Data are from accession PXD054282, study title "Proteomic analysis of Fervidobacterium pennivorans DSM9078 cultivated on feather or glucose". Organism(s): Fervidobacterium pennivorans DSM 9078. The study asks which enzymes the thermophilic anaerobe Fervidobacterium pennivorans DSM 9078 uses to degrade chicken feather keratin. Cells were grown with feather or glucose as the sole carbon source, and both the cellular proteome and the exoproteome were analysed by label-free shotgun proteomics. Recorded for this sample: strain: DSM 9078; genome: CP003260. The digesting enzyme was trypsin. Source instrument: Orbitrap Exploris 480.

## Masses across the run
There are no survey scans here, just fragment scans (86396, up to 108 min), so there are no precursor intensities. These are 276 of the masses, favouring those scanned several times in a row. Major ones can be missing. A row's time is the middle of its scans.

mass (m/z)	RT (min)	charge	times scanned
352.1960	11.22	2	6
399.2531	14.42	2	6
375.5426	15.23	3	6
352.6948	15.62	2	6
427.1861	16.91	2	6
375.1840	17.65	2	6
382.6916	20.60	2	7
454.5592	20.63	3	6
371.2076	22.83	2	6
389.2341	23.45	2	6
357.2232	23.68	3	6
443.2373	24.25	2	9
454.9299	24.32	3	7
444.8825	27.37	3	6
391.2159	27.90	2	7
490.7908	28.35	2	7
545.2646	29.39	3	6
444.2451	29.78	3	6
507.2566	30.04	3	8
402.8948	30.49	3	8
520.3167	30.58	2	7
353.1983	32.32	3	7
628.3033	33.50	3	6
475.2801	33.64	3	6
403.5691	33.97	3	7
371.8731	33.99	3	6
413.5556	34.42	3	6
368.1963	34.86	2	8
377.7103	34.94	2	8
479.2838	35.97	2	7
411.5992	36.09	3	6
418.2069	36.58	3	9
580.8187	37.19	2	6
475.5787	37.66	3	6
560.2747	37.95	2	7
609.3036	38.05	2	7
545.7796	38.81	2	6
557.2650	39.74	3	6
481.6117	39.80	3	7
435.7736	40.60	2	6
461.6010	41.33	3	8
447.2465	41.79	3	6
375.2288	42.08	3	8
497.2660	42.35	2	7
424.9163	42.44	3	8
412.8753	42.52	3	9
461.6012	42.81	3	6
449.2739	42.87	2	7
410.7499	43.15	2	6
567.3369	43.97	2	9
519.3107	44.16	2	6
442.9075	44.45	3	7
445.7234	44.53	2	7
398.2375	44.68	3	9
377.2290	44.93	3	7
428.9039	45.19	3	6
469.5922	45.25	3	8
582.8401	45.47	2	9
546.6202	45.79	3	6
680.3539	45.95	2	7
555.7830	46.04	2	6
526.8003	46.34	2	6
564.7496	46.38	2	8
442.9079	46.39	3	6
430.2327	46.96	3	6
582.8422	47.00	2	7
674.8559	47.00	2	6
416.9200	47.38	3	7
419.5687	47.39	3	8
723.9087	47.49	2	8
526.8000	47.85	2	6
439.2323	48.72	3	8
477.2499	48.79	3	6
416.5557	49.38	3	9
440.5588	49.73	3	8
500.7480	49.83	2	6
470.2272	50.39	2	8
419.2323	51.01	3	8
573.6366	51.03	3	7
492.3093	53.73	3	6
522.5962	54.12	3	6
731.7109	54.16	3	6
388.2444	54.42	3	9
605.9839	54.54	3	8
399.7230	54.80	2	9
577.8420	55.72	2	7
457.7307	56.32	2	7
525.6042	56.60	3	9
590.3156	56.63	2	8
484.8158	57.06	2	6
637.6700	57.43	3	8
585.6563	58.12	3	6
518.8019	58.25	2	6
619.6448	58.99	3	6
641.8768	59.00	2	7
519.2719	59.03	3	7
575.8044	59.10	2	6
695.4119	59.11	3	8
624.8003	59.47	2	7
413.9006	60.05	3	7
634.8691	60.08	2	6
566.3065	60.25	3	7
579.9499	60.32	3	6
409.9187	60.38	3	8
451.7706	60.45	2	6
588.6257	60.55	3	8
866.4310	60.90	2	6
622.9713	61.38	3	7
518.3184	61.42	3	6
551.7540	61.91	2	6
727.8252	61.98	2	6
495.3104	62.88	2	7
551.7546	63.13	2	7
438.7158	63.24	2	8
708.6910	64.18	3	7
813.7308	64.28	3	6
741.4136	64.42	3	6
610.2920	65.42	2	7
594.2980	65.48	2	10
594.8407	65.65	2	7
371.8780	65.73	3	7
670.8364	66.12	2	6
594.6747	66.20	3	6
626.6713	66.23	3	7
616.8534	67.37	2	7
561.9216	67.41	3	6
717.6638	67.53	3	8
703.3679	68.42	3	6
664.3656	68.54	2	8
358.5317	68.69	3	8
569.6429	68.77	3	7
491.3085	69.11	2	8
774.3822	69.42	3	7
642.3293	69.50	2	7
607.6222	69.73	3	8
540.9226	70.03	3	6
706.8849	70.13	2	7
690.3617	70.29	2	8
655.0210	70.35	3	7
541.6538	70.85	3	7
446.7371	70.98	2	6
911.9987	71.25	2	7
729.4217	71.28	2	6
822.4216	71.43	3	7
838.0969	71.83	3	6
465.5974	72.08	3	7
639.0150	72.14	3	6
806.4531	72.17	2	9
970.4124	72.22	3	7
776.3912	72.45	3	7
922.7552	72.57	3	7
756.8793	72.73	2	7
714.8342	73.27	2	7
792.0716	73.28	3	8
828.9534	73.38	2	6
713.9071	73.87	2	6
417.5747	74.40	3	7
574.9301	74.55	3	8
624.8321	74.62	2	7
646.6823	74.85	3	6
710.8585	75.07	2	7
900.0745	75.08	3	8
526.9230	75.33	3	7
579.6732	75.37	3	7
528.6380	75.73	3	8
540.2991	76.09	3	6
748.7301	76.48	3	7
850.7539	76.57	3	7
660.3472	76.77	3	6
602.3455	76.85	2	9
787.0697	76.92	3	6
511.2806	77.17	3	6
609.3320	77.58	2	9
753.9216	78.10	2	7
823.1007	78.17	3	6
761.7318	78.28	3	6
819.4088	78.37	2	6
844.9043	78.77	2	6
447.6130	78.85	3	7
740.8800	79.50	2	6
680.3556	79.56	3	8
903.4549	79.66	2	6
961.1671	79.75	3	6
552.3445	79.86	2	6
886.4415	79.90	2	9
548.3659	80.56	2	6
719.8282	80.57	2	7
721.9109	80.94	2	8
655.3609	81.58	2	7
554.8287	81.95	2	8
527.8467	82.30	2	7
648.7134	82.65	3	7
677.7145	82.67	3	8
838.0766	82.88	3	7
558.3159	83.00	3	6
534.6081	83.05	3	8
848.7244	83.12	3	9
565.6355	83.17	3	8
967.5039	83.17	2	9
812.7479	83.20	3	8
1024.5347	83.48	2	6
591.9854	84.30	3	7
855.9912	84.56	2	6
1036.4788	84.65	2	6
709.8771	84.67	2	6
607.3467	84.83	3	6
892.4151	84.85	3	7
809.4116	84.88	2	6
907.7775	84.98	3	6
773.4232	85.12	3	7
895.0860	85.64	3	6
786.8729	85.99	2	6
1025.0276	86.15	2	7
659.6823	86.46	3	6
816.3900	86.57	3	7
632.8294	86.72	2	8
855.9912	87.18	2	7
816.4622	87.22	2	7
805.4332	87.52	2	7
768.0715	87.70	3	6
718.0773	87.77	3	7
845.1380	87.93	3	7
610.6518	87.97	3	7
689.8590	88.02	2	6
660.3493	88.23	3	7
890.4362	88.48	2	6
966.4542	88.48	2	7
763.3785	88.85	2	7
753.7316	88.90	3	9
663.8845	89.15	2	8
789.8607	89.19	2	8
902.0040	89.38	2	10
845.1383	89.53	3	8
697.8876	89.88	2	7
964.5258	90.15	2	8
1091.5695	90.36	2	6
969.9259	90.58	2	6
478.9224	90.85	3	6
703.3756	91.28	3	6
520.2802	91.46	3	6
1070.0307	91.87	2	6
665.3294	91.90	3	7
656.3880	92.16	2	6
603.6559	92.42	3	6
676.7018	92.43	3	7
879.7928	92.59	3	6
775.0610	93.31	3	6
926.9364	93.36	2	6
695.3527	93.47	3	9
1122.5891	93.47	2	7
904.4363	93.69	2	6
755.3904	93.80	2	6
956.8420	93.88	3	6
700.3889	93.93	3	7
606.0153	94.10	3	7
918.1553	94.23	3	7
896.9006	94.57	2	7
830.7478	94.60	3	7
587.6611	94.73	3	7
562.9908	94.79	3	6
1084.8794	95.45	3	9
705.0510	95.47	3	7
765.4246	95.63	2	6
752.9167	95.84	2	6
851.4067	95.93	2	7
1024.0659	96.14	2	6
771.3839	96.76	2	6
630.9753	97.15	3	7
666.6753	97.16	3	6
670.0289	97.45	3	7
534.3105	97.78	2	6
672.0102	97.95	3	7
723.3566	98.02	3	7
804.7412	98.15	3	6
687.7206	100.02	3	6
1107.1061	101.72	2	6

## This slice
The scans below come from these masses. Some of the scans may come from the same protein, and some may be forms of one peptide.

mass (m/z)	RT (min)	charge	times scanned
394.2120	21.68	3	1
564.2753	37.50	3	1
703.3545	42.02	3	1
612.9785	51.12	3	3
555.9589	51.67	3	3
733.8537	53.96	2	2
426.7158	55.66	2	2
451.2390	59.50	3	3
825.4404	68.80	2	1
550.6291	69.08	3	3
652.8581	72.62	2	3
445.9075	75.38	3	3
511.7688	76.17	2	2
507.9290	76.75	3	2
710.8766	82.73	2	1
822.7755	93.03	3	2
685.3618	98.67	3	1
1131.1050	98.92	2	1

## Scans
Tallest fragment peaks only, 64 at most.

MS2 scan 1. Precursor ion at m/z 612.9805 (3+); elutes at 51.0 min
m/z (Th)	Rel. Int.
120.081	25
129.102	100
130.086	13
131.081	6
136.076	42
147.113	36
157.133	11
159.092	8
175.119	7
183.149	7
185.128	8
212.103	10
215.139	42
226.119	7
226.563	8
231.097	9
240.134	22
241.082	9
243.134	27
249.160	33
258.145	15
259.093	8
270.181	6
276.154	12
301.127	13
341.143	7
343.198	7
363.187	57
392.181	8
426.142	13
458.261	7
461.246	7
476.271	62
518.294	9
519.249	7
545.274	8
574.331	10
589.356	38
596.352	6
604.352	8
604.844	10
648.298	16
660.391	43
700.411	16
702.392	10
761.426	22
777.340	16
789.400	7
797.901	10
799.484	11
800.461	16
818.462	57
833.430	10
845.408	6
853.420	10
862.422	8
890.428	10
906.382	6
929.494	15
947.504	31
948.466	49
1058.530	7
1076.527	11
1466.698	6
Ions assigned:
imm(F)	120.081
y1-H2O	129.102
y1-NH3	130.086
y1	147.113
int(AI-CO)	157.133
int(AI)	185.128
a2	215.139
int(EE-CO)	231.097
int(EE-H2O)	241.082
b2	243.134
y2-H2O	258.145
int(EE)	259.093
y2	276.154
int(GTAI)	343.198
y3	363.187
y4-H2O	458.261
y4	476.271
b4	518.294
y5	589.356
y6	660.391
y14^2+	797.901
y8	818.462
y15-H2O^2+	853.420
y15^2+	862.422
b7	890.428
y9-H2O	929.494
y9	947.504
y10-H2O	1058.530
y13	1466.698
Peptide call: IEKFNEEEGTAILSEK, 99%
Source protein: (E)-4-hydroxy-3-methyl-but-2-enyl pyrophosphate reductase (Ferpe_1885, H9UEJ1)

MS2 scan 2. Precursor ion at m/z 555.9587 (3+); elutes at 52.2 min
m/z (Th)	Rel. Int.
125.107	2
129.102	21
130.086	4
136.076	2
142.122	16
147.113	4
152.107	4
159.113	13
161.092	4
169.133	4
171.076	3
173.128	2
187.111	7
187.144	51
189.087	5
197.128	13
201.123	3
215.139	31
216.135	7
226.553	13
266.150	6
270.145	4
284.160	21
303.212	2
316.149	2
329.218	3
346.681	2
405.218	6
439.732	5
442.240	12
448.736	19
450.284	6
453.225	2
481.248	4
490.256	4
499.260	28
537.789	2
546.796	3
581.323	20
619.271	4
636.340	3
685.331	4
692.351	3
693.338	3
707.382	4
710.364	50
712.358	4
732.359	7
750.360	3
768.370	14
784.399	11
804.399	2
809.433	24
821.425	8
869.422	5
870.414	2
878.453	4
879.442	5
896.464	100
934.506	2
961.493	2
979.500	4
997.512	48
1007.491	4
Ions assigned:
y1-H2O	129.102
y1-NH3	130.086
y1	147.113
y2-NH3	187.111
y3-NH3	316.149
b5	619.271
y5	636.340
y6	707.382
b6	732.359
y7-NH3	804.399
y7	821.425
y8	934.506
Peptide call: KVM[+15.9949]EDILNAFREGK, 90%
Source protein: (E)-4-hydroxy-3-methyl-but-2-enyl pyrophosphate reductase (Ferpe_1885, H9UEJ1)

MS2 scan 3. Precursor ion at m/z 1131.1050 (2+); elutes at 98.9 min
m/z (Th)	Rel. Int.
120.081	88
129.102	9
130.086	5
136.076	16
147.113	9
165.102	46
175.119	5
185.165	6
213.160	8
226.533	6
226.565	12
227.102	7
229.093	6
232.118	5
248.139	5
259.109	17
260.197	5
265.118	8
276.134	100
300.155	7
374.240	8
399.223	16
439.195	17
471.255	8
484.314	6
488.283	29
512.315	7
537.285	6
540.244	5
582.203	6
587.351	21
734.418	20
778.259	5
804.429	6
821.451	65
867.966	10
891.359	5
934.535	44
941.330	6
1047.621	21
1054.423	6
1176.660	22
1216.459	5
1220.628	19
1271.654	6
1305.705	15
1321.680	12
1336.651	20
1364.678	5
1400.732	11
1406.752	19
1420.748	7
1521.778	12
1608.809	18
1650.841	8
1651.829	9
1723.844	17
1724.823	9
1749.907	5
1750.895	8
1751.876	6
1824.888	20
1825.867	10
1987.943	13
Ions assigned:
imm(F)	120.081
y1-H2O	129.102
y1-NH3	130.086
y1	147.113
a2	185.165
b2	213.160
int(EGI)	300.155
b4	399.223
y4	537.285
y11	1220.628
y12	1321.680
y13	1420.748
y15	1650.841
y16	1749.907
Peptide call: IVEGIVTEVTPTGLTVDFGWK, 90%
Source protein: (E)-4-hydroxy-3-methyl-but-2-enyl pyrophosphate reductase (Ferpe_1885, H9UEJ1)

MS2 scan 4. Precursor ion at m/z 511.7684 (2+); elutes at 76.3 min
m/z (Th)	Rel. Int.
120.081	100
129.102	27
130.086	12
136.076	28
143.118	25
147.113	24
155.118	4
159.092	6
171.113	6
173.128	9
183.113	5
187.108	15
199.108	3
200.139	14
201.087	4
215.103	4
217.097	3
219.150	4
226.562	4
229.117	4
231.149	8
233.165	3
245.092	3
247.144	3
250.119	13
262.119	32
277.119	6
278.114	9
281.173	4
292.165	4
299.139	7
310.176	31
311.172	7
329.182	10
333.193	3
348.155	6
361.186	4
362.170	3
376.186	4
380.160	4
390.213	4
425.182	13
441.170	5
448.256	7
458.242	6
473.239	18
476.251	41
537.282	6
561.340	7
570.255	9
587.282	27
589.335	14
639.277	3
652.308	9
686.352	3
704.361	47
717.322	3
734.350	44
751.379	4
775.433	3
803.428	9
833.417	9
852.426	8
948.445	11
Ions assigned:
imm(F)	120.081
y1-H2O	129.102
y1-NH3	130.086
a2	143.118
y1	147.113
imm(W)	159.092
b2	171.113
y2	333.193
int(VDF)	362.170
y3	390.213
y4	537.282
y5	652.308
y6-NH3	734.350
y6	751.379
y7	852.426
Peptide call: GLTVDFGWK, 99%
Source protein: (E)-4-hydroxy-3-methyl-but-2-enyl pyrophosphate reductase (Ferpe_1885, H9UEJ1)

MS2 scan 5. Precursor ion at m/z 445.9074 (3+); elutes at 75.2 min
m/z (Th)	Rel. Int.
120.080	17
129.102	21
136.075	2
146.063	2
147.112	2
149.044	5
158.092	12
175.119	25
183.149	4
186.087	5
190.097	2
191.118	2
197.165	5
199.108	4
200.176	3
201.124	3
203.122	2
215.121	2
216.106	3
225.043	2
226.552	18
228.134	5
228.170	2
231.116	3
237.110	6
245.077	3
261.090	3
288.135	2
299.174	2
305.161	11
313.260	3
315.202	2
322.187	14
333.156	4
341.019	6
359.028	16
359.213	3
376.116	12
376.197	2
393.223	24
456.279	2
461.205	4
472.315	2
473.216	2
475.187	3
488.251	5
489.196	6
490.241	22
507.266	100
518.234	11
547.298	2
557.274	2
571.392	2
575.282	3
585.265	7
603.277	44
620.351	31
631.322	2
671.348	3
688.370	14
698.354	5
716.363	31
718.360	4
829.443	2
Ions assigned:
imm(F)	120.080
y1-NH3	158.092
y1	175.119
int(NA)	186.087
a2	200.176
int(VM-CO)	203.122
int(LN)	228.134
b2	228.170
int(VM)	231.116
int(ED)	245.077
int(ME)	261.090
y2-NH3	305.161
y2	322.187
int(NAF)	333.156
b3	359.213
int(MED)	376.116
y3-NH3	376.197
y3	393.223
int(VMED)	475.187
b4	488.251
y4-NH3	490.241
y4	507.266
a5	575.282
b5-H2O	585.265
b5	603.277
y5	620.351
a6	688.370
b6-H2O	698.354
b6	716.363
b7	829.443
Peptide call: KVMEDILNAFR, 99%
Source protein: (E)-4-hydroxy-3-methyl-but-2-enyl pyrophosphate reductase (Ferpe_1885, H9UEJ1)

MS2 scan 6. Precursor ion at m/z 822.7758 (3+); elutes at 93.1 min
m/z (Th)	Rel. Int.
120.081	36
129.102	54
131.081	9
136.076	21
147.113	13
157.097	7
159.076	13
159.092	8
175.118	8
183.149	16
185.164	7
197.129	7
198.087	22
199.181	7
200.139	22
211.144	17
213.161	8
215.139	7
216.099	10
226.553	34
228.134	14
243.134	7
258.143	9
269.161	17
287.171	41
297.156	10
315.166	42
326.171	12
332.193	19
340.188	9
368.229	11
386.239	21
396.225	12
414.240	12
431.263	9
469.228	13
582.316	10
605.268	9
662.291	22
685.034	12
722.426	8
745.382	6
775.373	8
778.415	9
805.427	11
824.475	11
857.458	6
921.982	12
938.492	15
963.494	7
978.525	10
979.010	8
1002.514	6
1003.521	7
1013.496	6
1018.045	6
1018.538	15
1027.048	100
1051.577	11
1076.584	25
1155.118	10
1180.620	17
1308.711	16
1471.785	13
Ions assigned:
y1-H2O	129.102
a2	131.081
imm(Y)	136.076
y1	147.113
int(GV)	157.097
b2	159.076
int(PL-CO)	183.149
int(VP)	197.129
b3-H2O	198.087
int(PL)	211.144
int(LE-CO)	215.139
b3	216.099
int(LE)	243.134
y2-NH3	258.143
a4	287.171
b4-H2O	297.156
b4	315.166
y3	332.193
int(PLE)	340.188
a5	386.239
b5-H2O	396.225
b5	414.240
y4	431.263
int(PLEE)	469.228
int(PLEEL)	582.316
y6	722.426
int(PLEELY)	745.382
y14^2+	857.458
y15^2+	921.982
y8	938.492
y16^2+	978.525
y17-H2O^2+	1018.045
b18^2+	1018.538
y17^2+	1027.048
y9	1051.577
y18^2+	1076.584
y10	1180.620
y11	1308.711
y12	1471.785
Peptide call: GTGVVPLEELYKELSEYKVGQK, 99%
Source protein: (E)-4-hydroxy-3-methyl-but-2-enyl pyrophosphate reductase (Ferpe_1885, H9UEJ1)

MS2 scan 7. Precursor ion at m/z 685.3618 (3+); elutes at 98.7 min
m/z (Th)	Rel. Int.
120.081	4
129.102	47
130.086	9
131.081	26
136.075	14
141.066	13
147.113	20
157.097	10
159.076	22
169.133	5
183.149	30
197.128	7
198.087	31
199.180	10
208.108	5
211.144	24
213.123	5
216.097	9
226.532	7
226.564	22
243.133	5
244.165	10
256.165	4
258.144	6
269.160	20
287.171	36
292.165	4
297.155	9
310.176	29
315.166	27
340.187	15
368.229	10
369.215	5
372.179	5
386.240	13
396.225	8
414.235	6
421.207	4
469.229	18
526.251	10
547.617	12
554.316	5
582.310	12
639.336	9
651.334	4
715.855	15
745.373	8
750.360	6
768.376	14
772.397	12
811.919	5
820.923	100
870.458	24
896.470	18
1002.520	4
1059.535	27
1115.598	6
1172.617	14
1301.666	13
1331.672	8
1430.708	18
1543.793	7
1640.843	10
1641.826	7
Against scan 6, this peptide measures about 412.24 Da lighter. Shared peaks include that scan's b2, b3, b4, b5 and y1. Shifted by that mass: scan 6's y6 to 310.176 (y2 here), y8 to 526.251 (y4 here), y9 to 639.336 (y5 here), y10 to 768.376 (y6 here), y11 to 896.470 (y7 here).
Ions assigned:
y1-H2O	129.102
y1-NH3	130.086
a2	131.081
imm(Y)	136.075
b2-H2O	141.066
y1	147.113
int(GV)	157.097
b2	159.076
int(VP-CO)	169.133
int(PL-CO)	183.149
int(VP)	197.128
b3-H2O	198.087
int(PL)	211.144
b3	216.097
int(LE)	243.133
int(GVV)	256.165
int(KE)	258.144
a4	287.171
y2-H2O	292.165
b4-H2O	297.155
y2	310.176
b4	315.166
int(PLE)	340.187
int(LEE)	372.179
a5	386.240
b5-H2O	396.225
b5	414.235
y3-H2O	421.207
int(PLEE)	469.229
y4	526.251
int(PLEEL)	582.310
y5	639.336
y10^2+	651.334
y11^2+	715.855
int(PLEELY)	745.373
y6-H2O	750.360
y6	768.376
y12^2+	772.397
y13-H2O^2+	811.919
y13^2+	820.923
y14^2+	870.458
y7	896.470
y8	1059.535
y9	1172.617
y10	1301.666
y11	1430.708
y12	1543.793
y13	1640.843
Peptide call: GTGVVPLEELYKELSEYK, 99%
Source protein: (E)-4-hydroxy-3-methyl-but-2-enyl pyrophosphate reductase (Ferpe_1885, H9UEJ1)

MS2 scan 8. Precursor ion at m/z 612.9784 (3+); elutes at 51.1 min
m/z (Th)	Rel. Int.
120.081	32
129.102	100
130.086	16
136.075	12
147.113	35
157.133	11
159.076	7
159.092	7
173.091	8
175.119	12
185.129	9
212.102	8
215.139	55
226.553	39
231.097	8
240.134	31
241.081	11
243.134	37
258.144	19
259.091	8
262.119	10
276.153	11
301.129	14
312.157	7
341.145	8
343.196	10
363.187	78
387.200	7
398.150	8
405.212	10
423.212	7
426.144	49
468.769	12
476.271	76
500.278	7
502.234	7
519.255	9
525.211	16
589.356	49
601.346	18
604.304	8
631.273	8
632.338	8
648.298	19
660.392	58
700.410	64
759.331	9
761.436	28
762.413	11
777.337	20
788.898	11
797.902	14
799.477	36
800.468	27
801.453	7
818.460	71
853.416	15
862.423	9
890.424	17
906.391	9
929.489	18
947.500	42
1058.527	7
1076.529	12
The same precursor as scan 1 and at about the same time. Shared peaks include scan 1's y3, y4, y5, y6, y8, y9, y14^2+ and y15^2+.
Ions assigned:
imm(F)	120.081
y1-H2O	129.102
y1-NH3	130.086
y1	147.113
int(AI-CO)	157.133
int(GT)	159.076
y3-H2O^2+	173.091
int(AI)	185.129
a2	215.139
int(EE-CO)	231.097
int(EE-H2O)	241.081
b2	243.134
y2-H2O	258.144
int(EE)	259.091
int(FN)	262.119
y2	276.153
int(GTAI)	343.196
y3	363.187
int(EKF-H2O)	387.200
int(EKF)	405.212
y4	476.271
int(EKFN)	519.255
y5	589.356
b5	632.338
y6	660.392
y7	761.436
y14-H2O^2+	788.898
y14^2+	797.902
y8	818.460
y15-H2O^2+	853.416
y15^2+	862.423
b7	890.424
y9-H2O	929.489
y9	947.500
y10-H2O	1058.527
Peptide call: IEKFNEEEGTAILSEK, 99%
Source protein: (E)-4-hydroxy-3-methyl-but-2-enyl pyrophosphate reductase (Ferpe_1885, H9UEJ1)

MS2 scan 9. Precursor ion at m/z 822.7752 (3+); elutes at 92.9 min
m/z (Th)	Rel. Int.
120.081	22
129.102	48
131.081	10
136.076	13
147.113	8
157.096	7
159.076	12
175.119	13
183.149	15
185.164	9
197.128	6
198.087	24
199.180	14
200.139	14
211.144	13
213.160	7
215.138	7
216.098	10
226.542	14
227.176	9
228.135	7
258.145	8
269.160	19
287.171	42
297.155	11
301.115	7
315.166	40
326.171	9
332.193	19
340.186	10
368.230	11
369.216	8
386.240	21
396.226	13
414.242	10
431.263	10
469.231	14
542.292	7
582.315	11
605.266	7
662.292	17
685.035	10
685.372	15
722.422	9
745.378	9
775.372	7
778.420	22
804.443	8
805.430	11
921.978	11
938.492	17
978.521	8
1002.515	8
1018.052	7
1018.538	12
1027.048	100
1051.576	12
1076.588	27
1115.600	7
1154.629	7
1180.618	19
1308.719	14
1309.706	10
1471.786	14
Same precursor as scan 6 and at about the same time. The peaks in common include that scan's y9, y10, y11, y12, y15^2+, y16^2+, y17^2+ and y18^2+.
Ions assigned:
y1-H2O	129.102
a2	131.081
imm(Y)	136.076
y1	147.113
int(GV)	157.096
b2	159.076
int(PL-CO)	183.149
int(VP)	197.128
b3-H2O	198.087
int(PL)	211.144
b3	216.098
y2-NH3	258.145
a4	287.171
b4-H2O	297.155
b4	315.166
y3	332.193
int(PLE)	340.186
b5-H2O	396.226
y4	431.263
int(PLEE)	469.231
int(PLEEL)	582.315
y6	722.422
int(PLEELY)	745.378
y15^2+	921.978
y8	938.492
y16^2+	978.521
y17-H2O^2+	1018.052
b18^2+	1018.538
y17^2+	1027.048
y9	1051.576
y18^2+	1076.588
y20^2+	1154.629
y10	1180.618
y11	1308.719
y12	1471.786
Peptide call: GTGVVPLEELYKELSEYKVGQK, 99%
Source protein: (E)-4-hydroxy-3-methyl-but-2-enyl pyrophosphate reductase (Ferpe_1885, H9UEJ1)

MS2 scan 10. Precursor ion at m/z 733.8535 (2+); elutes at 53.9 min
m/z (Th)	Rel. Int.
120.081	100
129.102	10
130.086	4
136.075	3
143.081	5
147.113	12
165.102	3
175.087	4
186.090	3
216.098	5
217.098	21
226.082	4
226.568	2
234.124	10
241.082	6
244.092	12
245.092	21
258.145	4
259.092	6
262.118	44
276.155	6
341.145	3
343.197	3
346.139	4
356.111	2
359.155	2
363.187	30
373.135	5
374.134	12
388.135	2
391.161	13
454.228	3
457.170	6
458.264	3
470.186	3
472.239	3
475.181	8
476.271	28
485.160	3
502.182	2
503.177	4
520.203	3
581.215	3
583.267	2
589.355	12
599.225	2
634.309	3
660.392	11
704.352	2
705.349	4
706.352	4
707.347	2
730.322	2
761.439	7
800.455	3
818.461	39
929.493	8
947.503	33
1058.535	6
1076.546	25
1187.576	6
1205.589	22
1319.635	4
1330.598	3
Compared with scan 8, this peptide measures about 370.22 Da lighter. The peaks in common include scan 8's y2, y3, y4, y5, y6, y7, y8 and y9. Moved by the same mass: scan 8's b5 to 262.118 (b2 here), b7 to 520.203 (b4 here).
Ions assigned:
imm(F)	120.081
y1-H2O	129.102
y1-NH3	130.086
y1	147.113
int(NE-CO)	216.098
int(NE-H2O)	226.082
a2	234.124
int(EE-H2O)	241.082
int(NE)	244.092
b2-NH3	245.092
y2-H2O	258.145
int(EE)	259.092
b2	262.118
y2	276.155
int(GTAI)	343.197
int(EGTA)	359.155
y3	363.187
int(NEE)	373.135
b3-NH3	374.134
int(EEE)	388.135
b3	391.161
y4-H2O	458.264
y4	476.271
b4-NH3	503.177
b4	520.203
y5	589.355
y6	660.392
y7	761.439
y8-H2O	800.455
y8	818.461
y9-H2O	929.493
y9	947.503
y10-H2O	1058.535
y10	1076.546
y11-H2O	1187.576
y11	1205.589
y12	1319.635
Peptide call: FNEEEGTAILSEK, 99%
Source protein: (E)-4-hydroxy-3-methyl-but-2-enyl pyrophosphate reductase (Ferpe_1885, H9UEJ1)

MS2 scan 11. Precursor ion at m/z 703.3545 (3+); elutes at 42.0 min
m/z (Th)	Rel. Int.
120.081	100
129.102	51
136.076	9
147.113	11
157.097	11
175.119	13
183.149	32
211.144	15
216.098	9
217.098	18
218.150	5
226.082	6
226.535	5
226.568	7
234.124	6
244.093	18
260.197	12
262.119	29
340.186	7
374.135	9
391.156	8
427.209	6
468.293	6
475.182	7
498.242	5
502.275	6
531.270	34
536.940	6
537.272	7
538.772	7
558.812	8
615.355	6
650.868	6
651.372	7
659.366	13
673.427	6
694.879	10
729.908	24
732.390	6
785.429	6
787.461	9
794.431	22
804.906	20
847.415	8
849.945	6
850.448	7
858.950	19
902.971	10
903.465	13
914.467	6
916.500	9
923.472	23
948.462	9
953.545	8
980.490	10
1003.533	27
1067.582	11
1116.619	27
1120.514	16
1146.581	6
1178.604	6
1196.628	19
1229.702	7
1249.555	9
Ions assigned:
imm(F)	120.081
y1	175.119
int(NE-CO)	216.098
int(NE-H2O)	226.082
a2	234.124
int(NE)	244.093
b2	262.119
b3-NH3	374.135
b3	391.156
y8^2+	502.275
y4	531.270
y9^2+	558.812
y10^2+	615.355
y11^2+	650.868
y11^2+ isotope	651.372
y5	659.366
y13^2+	729.908
y14-H2O^2+	785.429
y6	787.461
y14^2+	794.431
y15-H2O^2+	849.945
y15-H2O^2+ isotope	850.448
y15^2+	858.950
y16-H2O^2+	914.467
y7	916.500
y16^2+	923.472
y17^2+	980.490
y8	1003.533
y9	1116.619
y10	1229.702
Peptide call: FNEEEGTAILSEKKPMQR via the M+1 peak, 99%
Source protein: (E)-4-hydroxy-3-methyl-but-2-enyl pyrophosphate reductase (Ferpe_1885, H9UEJ1)

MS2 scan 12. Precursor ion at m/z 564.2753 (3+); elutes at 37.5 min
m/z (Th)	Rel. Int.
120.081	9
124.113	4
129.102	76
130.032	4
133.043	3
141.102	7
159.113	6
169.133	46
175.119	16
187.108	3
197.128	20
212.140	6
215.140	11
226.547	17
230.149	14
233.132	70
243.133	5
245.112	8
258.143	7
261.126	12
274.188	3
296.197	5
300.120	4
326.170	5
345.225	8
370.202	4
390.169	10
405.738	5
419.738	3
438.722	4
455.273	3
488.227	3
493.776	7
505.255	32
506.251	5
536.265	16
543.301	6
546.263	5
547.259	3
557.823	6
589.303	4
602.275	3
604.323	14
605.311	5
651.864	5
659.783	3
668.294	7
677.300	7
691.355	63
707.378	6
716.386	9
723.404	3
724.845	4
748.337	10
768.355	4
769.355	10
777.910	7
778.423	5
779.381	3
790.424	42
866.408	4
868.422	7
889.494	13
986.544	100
Ions assigned:
y1	175.119
a2	215.140
b2	243.133
y7^2+	438.722
y4	546.263
y10-H2O^2+	602.275
y11-NH3^2+	659.783
y11^2+	668.294
y5	677.300
y12^2+	724.845
y6	748.337
Peptide call: ELLNESEKAMEQNR, 70%
Source protein: (E)-4-hydroxy-3-methyl-but-2-enyl pyrophosphate reductase (Ferpe_1885, H9UEJ1), if the peptide is right

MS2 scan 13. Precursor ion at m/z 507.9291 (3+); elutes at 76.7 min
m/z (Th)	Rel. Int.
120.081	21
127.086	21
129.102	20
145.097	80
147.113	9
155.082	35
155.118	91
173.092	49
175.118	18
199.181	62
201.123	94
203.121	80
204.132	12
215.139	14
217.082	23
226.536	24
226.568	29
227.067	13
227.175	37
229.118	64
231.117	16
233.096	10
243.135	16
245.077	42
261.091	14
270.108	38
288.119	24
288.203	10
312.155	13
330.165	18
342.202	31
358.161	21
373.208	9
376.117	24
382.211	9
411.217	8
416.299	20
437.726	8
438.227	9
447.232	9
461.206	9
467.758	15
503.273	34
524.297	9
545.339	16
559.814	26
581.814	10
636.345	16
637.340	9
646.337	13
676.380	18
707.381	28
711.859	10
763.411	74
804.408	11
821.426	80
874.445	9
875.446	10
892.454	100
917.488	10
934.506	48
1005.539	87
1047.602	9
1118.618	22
Relative to scan 2, the neutral mass is about 144.09 Da lighter. Shared peaks include that scan's y1, y5, y6, y7 and y8.
Ions assigned:
imm(F)	120.081
y1-H2O	129.102
y1	147.113
a2	203.121
y2	204.132
b2	231.117
int(DIL)	342.202
int(EDI)	358.161
int(MED)	376.117
y7^2+	411.217
y8^2+	467.758
y9^2+	524.297
y10^2+	581.814
y5	636.345
y11-H2O^2+	637.340
y11^2+	646.337
y6	707.381
y12^2+	711.859
y7-NH3	804.408
y7	821.426
y8-NH3	917.488
y8	934.506
y9	1047.602
Peptide call: VMEDILNAFREGK, 99%
Source protein: (E)-4-hydroxy-3-methyl-but-2-enyl pyrophosphate reductase (Ferpe_1885, H9UEJ1)
Apparently also in the isolation window: ATDIILESMEKLR (3+), giving b2 173.092, y1 175.118, b3 288.119, y2 288.203, y3 416.299, y4 545.339, y5 676.380, y6 763.411, y7 892.454, y8 1005.539, y9 1118.618

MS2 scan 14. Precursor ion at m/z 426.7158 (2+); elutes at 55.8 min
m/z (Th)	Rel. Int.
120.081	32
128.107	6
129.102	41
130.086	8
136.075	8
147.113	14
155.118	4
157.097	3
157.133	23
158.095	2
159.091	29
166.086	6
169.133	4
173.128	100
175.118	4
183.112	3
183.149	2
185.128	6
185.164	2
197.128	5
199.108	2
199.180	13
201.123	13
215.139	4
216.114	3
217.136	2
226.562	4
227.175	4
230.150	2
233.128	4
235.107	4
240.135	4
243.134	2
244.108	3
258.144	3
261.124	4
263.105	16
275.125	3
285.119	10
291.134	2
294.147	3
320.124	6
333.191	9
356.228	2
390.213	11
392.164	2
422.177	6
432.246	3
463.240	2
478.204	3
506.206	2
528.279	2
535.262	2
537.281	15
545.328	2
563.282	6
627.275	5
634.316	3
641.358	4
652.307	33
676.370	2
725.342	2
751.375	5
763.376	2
Compared with scan 4, this peptide measures about 170.11 Da lighter. Shared peaks include scan 4's y1, y2, y3, y4, y5 and y6.
Ions assigned:
imm(F)	120.081
y1-H2O	129.102
y1-NH3	130.086
y1	147.113
imm(W)	159.091
a2	173.128
b2-H2O	183.112
b2	201.123
int(GW-CO)	216.114
int(GW)	244.108
int(DFG)	320.124
y2	333.191
y3	390.213
y4	537.281
y5	652.307
y6	751.375
Peptide call: TVDFGWK, 99%
Source protein: (E)-4-hydroxy-3-methyl-but-2-enyl pyrophosphate reductase (Ferpe_1885, H9UEJ1)

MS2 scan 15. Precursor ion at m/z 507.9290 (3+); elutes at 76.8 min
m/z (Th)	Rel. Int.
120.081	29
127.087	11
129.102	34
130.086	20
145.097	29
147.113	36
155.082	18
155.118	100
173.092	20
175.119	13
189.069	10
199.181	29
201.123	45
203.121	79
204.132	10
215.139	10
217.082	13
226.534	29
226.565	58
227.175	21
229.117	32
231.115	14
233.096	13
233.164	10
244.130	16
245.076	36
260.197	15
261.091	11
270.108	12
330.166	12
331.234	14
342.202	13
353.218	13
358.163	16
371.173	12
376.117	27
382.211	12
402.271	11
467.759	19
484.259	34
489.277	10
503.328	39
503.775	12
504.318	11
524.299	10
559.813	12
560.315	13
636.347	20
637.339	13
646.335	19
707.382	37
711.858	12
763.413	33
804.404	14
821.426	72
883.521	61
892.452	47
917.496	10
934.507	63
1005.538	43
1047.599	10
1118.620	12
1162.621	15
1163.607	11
Same precursor as scan 13 and at about the same time. Recurring here: that scan's y6, y7, y8, y8^2+, y9, y9^2+, y11^2+ and y12^2+.
Ions assigned:
imm(F)	120.081
y1-H2O	129.102
y1-NH3	130.086
y1	147.113
a2	203.121
y2	204.132
b2	231.115
int(DIL)	342.202
int(EDI)	358.163
int(MED)	376.117
y8^2+	467.759
y4	489.277
y9^2+	524.299
y5	636.347
y11^2+	646.335
y6	707.382
y12^2+	711.858
y7-NH3	804.404
y7	821.426
y8	934.507
y9	1047.599
y10	1162.621
Peptide call: VMEDILNAFREGK, 99%
Source protein: (E)-4-hydroxy-3-methyl-but-2-enyl pyrophosphate reductase (Ferpe_1885, H9UEJ1)
Apparently also in the isolation window: ATDIILESMEKLR (3+), giving b2 173.092, y1 175.119, y6 763.413, y7 892.452, y8 1005.538, y9 1118.620

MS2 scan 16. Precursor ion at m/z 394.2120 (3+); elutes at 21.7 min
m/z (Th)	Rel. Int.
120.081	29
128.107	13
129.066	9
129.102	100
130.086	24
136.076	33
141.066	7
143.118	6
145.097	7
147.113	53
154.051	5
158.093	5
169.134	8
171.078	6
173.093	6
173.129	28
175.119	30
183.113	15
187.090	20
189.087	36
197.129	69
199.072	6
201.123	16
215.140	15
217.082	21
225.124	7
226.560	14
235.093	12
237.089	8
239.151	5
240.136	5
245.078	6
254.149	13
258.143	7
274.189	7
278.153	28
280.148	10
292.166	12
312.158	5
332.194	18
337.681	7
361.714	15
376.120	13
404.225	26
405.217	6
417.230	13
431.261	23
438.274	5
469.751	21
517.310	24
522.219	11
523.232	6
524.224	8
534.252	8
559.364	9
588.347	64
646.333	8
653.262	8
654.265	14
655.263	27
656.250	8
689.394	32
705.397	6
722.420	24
Against scan 9, this peptide measures about 1285.69 Da lighter. Recurring here: that scan's y1, y3, y4 and y6.
Ions assigned:
y1-H2O	129.102
y1-NH3	130.086
imm(Y)	136.076
y1	147.113
a2	215.140
b2-H2O	225.124
y2-NH3	258.143
b3-H2O	312.158
y3	332.194
y6^2+	361.714
y7-H2O^2+	417.230
y4	431.261
y8^2+	469.751
y6-NH3	705.397
y6	722.420
Peptide call: ELSEYKVGQK, 99%
Source protein: (E)-4-hydroxy-3-methyl-but-2-enyl pyrophosphate reductase (Ferpe_1885, H9UEJ1)
Apparently also in the isolation window: VTALSAAR (2+), giving y1 175.119, b2 201.123, y4 404.225, y5 517.310, y6 588.347, y7 689.394

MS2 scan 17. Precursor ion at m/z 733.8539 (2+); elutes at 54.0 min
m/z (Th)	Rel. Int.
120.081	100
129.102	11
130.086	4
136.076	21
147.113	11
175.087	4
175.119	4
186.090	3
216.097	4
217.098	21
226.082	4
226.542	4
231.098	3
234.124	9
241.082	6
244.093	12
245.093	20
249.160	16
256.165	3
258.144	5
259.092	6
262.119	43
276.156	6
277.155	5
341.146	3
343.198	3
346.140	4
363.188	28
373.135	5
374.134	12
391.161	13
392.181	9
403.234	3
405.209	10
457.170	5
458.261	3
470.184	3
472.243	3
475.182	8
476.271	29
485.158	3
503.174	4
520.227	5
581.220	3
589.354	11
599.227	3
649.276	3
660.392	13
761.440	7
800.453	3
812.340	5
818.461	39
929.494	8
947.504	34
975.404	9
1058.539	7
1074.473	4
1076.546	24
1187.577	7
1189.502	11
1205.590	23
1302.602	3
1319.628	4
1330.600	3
The same precursor as scan 10 and at about the same time. Recurring here: scan 10's y5, y6, y7, y8, y9, y10, y11 and y12.
Ions assigned:
imm(F)	120.081
y1-H2O	129.102
y1-NH3	130.086
y1	147.113
int(NE-CO)	216.097
int(NE-H2O)	226.082
int(EE-CO)	231.098
a2	234.124
int(EE-H2O)	241.082
int(NE)	244.093
b2-NH3	245.093
y2-H2O	258.144
int(EE)	259.092
b2	262.119
y2	276.156
int(GTAI)	343.198
y3	363.188
int(NEE)	373.135
b3-NH3	374.134
b3	391.161
y4-H2O	458.261
y4	476.271
b4-NH3	503.174
y5	589.354
y6	660.392
y7	761.440
y8-H2O	800.453
y8	818.461
y9-H2O	929.494
y9	947.504
y10-H2O	1058.539
y10	1076.546
y11-H2O	1187.577
y11	1205.590
y12	1319.628
Peptide call: FNEEEGTAILSEK, 99%
Source protein: (E)-4-hydroxy-3-methyl-but-2-enyl pyrophosphate reductase (Ferpe_1885, H9UEJ1)
Apparently also in the isolation window: YIDVYYEDTER (2+), giving y1 175.119, b2 277.155, b3 392.181, y3 405.209, y5 649.276, y6 812.340, y7 975.404, y8 1074.473, y9 1189.502

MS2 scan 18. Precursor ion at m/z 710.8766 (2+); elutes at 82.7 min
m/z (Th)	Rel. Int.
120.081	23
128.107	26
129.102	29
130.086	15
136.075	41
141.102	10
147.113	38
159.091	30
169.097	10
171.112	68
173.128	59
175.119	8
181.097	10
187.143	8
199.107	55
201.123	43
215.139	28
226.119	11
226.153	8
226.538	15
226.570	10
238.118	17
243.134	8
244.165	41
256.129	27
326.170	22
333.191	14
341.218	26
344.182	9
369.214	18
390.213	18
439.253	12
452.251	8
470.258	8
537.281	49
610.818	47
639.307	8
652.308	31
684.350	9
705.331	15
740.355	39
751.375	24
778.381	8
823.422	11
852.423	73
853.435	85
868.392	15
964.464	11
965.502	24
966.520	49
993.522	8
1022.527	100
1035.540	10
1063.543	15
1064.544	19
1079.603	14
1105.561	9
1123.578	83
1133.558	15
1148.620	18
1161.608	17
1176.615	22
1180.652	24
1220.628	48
Relative to scan 4, this peptide measures about 398.22 Da heavier. Recurring here: that scan's y1, y2, y3, y4, y5, y6 and y7.
Ions assigned:
imm(F)	120.081
y1-H2O	129.102
y1-NH3	130.086
y1	147.113
imm(W)	159.091
int(GL)	171.112
a2	173.128
int(TP-H2O)	181.097
int(LT-CO)	187.143
int(TP)	199.107
b2	201.123
int(LT)	215.139
int(PTG-H2O)	238.118
int(PTG)	256.129
y2	333.191
int(PTGL)	369.214
y3	390.213
int(PTGLT)	470.258
y4	537.281
y11^2+	610.818
y5	652.308
y6	751.375
y7	852.423
y8	965.502
y9	1022.527
y10-H2O	1105.561
y10	1123.578
y11	1220.628
Peptide call: VTPTGLTVDFGWK, 99%
Source protein: (E)-4-hydroxy-3-methyl-but-2-enyl pyrophosphate reductase (Ferpe_1885, H9UEJ1)

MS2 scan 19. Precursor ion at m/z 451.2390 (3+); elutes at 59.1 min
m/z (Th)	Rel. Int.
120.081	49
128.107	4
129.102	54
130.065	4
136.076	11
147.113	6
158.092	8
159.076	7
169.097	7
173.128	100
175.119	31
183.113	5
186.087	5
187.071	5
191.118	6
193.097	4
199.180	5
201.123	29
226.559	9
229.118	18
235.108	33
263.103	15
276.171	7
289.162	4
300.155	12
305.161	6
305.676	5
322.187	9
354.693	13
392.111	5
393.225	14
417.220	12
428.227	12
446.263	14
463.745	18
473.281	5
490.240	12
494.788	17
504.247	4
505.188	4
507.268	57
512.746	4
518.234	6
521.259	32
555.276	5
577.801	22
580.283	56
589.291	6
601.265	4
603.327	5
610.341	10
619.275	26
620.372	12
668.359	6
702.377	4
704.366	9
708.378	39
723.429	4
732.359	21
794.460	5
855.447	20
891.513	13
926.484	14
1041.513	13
Compared with scan 5, the neutral mass is about 15.99 Da heavier. Recurring here: that scan's y1, y2, y3 and y4. Shifted by that mass: scan 5's b4 to 504.247, b5 to 619.275, b6 to 732.359.
Ions assigned:
imm(F)	120.081
y1-NH3	158.092
y1	175.119
y2-NH3	305.161
y2	322.187
int(M[+15.9949]ED)	392.111
y3	393.225
y4-NH3	490.240
b4	504.247
y4	507.268
b5-CH4SO	555.276
b5-H2O	601.265
y5-NH3	603.327
b5	619.275
b6-CH4SO	668.359
a6	704.366
b6	732.359
Peptide call: KVM[+15.9949]EDILNAFR, 99%
Source protein: (E)-4-hydroxy-3-methyl-but-2-enyl pyrophosphate reductase (Ferpe_1885, H9UEJ1)

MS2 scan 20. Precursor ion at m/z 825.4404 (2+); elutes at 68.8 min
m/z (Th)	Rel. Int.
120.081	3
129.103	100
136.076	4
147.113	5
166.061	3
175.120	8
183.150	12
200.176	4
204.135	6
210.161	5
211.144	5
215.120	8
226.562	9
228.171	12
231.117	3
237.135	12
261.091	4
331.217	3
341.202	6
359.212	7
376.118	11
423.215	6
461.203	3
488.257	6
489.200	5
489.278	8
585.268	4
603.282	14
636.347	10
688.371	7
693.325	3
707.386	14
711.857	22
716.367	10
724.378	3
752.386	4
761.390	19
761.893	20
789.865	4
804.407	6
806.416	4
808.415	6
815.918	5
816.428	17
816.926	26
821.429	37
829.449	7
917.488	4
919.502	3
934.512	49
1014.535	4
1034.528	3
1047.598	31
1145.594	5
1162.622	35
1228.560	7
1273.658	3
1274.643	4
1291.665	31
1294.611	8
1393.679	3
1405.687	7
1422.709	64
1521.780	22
Relative to scan 2, the neutral mass is about 15.99 Da lighter. The peaks in common include that scan's y1, y5, y6, y7 and y8. Moved by the same mass: scan 2's b5 to 603.282, b6 to 716.367.
Ions assigned:
imm(F)	120.081
y1-H2O	129.103
y1	147.113
a2	200.176
y2	204.135
b2-H2O	210.161
b2-NH3	211.144
b2	228.171
int(VM)	231.117
int(ME)	261.091
a3	331.217
b3-H2O	341.202
b3	359.212
int(MED)	376.118
b4	488.257
int(MEDI)	489.200
y4	489.278
b5-H2O	585.268
b5	603.282
y5	636.347
a6	688.371
y6	707.386
y12^2+	711.857
b6	716.367
b13^2+	752.386
y13^2+	761.390
y13^2+ isotope	761.893
y7-NH3	804.407
precursor-H2O^2+	816.428
precursor-NH3^2+	816.926
y7	821.429
b7	829.449
y8-NH3	917.488
y8	934.512
b9	1014.535
y9	1047.598
y10-NH3	1145.594
y10	1162.622
y11-H2O	1273.658
y11-NH3	1274.643
y11	1291.665
y12-NH3	1405.687
y12	1422.709
y13	1521.780
Peptide call: KVMEDILNAFREGK, 99%
Source protein: (E)-4-hydroxy-3-methyl-but-2-enyl pyrophosphate reductase (Ferpe_1885, H9UEJ1)

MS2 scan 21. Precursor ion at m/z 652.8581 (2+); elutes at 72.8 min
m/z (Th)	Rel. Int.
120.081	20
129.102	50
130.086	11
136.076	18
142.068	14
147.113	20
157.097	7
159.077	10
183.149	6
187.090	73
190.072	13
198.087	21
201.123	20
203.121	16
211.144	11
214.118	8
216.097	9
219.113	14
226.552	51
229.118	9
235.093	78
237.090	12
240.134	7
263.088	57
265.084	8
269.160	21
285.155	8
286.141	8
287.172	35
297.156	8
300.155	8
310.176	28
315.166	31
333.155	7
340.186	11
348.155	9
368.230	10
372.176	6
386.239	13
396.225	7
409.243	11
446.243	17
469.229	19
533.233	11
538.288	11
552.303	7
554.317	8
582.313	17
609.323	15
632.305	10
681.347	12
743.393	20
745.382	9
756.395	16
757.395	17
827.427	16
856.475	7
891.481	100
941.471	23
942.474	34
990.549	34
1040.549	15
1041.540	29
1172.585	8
Against scan 7, the neutral mass is about 749.36 Da lighter. The peaks in common include that scan's b2, b3, b4, y1 and y2. Moved by the same mass, divided by the ion's charge: scan 7's y10 to 552.303 (y4 here), y11 to 681.347 (y5 here), y13 to 891.481 (y7 here), y13^2+ to 446.243 (y7^2+ here).
Ions assigned:
y1-H2O	129.102
y1-NH3	130.086
imm(Y)	136.076
y1	147.113
b2	159.077
b3-H2O	198.087
b3	216.097
a4	287.172
b4-H2O	297.156
y2	310.176
b4	315.166
int(PLE)	340.186
int(LEE)	372.176
b5-H2O	396.225
y7^2+	446.243
int(PLEE)	469.229
y4	552.303
int(PLEEL)	582.313
y5	681.347
y7	891.481
y8	990.549
Peptide call: GTGVVPLEELYK, 99%
Source protein: (E)-4-hydroxy-3-methyl-but-2-enyl pyrophosphate reductase (Ferpe_1885, H9UEJ1)
Apparently also in the isolation window: MMVNAFAEVYK (2+), giving b2 263.088, y3 409.243, y4 538.288, y5 609.323, y6 756.395, y7 827.427, y8 941.471

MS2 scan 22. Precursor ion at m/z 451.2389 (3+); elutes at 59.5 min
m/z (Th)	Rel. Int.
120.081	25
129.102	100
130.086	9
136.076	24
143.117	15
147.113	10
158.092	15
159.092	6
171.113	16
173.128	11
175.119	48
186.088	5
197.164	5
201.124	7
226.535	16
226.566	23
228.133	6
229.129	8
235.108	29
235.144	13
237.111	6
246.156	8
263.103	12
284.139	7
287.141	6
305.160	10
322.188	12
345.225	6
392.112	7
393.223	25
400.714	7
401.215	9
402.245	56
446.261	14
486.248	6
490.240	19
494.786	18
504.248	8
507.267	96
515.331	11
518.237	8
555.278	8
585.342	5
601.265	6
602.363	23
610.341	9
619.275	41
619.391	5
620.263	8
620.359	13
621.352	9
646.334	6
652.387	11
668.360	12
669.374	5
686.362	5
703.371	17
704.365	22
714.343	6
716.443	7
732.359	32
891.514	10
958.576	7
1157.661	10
The same precursor as scan 19 and at about the same time. Shared peaks include that scan's b4, b5, b6, y1, y2, y3 and y4.
Ions assigned:
imm(F)	120.081
y1-NH3	158.092
y1	175.119
y2-NH3	305.160
y2	322.188
int(M[+15.9949]ED)	392.112
y3	393.223
y4-NH3	490.240
b4	504.248
y4	507.267
b5-CH4SO	555.278
b5-H2O	601.265
b5	619.275
b6-CH4SO	668.360
a6	704.365
b6-H2O	714.343
b6	732.359
Peptide call: KVM[+15.9949]EDILNAFR, 99%
Source protein: (E)-4-hydroxy-3-methyl-but-2-enyl pyrophosphate reductase (Ferpe_1885, H9UEJ1)
Apparently also in the isolation window: VYKELLSLGVAR (3+), giving y2 246.156, y3 345.225, y4 402.245, y5 515.331, y6 602.363

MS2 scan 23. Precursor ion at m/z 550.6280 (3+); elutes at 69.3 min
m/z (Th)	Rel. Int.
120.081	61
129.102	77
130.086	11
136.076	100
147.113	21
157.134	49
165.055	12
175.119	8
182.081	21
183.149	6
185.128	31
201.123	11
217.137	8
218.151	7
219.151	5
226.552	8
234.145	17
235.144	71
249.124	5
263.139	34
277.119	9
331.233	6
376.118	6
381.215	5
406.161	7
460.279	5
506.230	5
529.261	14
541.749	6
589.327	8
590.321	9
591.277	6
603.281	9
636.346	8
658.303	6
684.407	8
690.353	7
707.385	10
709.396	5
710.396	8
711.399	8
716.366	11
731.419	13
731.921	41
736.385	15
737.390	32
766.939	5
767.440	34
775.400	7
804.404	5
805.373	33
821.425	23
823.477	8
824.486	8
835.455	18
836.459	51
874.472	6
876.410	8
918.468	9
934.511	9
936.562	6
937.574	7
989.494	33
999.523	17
The same neutral mass as scan 20, in a different charge state and at about the same time. Recurring here: that scan's b5, b6, y1, y5, y6, y7 and y8.
Ions assigned:
imm(F)	120.081
y1-H2O	129.102
y1-NH3	130.086
y1	147.113
b5	603.281
y5	636.346
y6-NH3	690.353
y6	707.385
b6	716.366
y7-NH3	804.404
y7	821.425
y8	934.511
Peptide call: KVMEDILNAFREGK, 90%
Source protein: (E)-4-hydroxy-3-methyl-but-2-enyl pyrophosphate reductase (Ferpe_1885, H9UEJ1)

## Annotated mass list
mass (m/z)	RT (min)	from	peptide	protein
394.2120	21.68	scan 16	ELSEYKVGQK	(E)-4-hydroxy-3-methyl-but-2-enyl pyrophosphate reductase (H9UEJ1)
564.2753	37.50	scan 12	ELLNESEKAMEQNR (uncertain)	(E)-4-hydroxy-3-methyl-but-2-enyl pyrophosphate reductase (H9UEJ1), if the peptide is right
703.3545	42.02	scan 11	FNEEEGTAILSEKKPMQR via the M+1 peak	(E)-4-hydroxy-3-methyl-but-2-enyl pyrophosphate reductase (H9UEJ1)
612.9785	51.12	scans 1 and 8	IEKFNEEEGTAILSEK	(E)-4-hydroxy-3-methyl-but-2-enyl pyrophosphate reductase (H9UEJ1)
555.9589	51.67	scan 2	KVM[+15.9949]EDILNAFREGK	(E)-4-hydroxy-3-methyl-but-2-enyl pyrophosphate reductase (H9UEJ1)
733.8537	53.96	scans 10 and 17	FNEEEGTAILSEK	(E)-4-hydroxy-3-methyl-but-2-enyl pyrophosphate reductase (H9UEJ1)
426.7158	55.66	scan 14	TVDFGWK	(E)-4-hydroxy-3-methyl-but-2-enyl pyrophosphate reductase (H9UEJ1)
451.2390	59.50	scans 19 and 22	KVM[+15.9949]EDILNAFR	(E)-4-hydroxy-3-methyl-but-2-enyl pyrophosphate reductase (H9UEJ1)
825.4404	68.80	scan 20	KVMEDILNAFREGK	(E)-4-hydroxy-3-methyl-but-2-enyl pyrophosphate reductase (H9UEJ1)
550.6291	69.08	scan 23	KVMEDILNAFREGK	(E)-4-hydroxy-3-methyl-but-2-enyl pyrophosphate reductase (H9UEJ1)
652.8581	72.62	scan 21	GTGVVPLEELYK	(E)-4-hydroxy-3-methyl-but-2-enyl pyrophosphate reductase (H9UEJ1)
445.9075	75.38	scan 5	KVMEDILNAFR	(E)-4-hydroxy-3-methyl-but-2-enyl pyrophosphate reductase (H9UEJ1)
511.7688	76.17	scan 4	GLTVDFGWK	(E)-4-hydroxy-3-methyl-but-2-enyl pyrophosphate reductase (H9UEJ1)
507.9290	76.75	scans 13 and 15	VMEDILNAFREGK	(E)-4-hydroxy-3-methyl-but-2-enyl pyrophosphate reductase (H9UEJ1)
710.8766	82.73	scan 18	VTPTGLTVDFGWK	(E)-4-hydroxy-3-methyl-but-2-enyl pyrophosphate reductase (H9UEJ1)
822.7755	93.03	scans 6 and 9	GTGVVPLEELYKELSEYKVGQK	(E)-4-hydroxy-3-methyl-but-2-enyl pyrophosphate reductase (H9UEJ1)
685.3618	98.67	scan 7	GTGVVPLEELYKELSEYK	(E)-4-hydroxy-3-methyl-but-2-enyl pyrophosphate reductase (H9UEJ1)
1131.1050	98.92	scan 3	IVEGIVTEVTPTGLTVDFGWK	(E)-4-hydroxy-3-methyl-but-2-enyl pyrophosphate reductase (H9UEJ1)

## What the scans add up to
- Scans 1, 2, 3, 4, 5, 6, 7, 8, 9, 10, 11, 13, 14, 15, 16, 17, 18, 19, 20, 21, 22 and 23: 14 peptides of (E)-4-hydroxy-3-methyl-but-2-enyl pyrophosphate reductase (Ferpe_1885, H9UEJ1). These scans cover residues 338-380 and 385-419 of its 865 residues. Scan 12 may belong here too.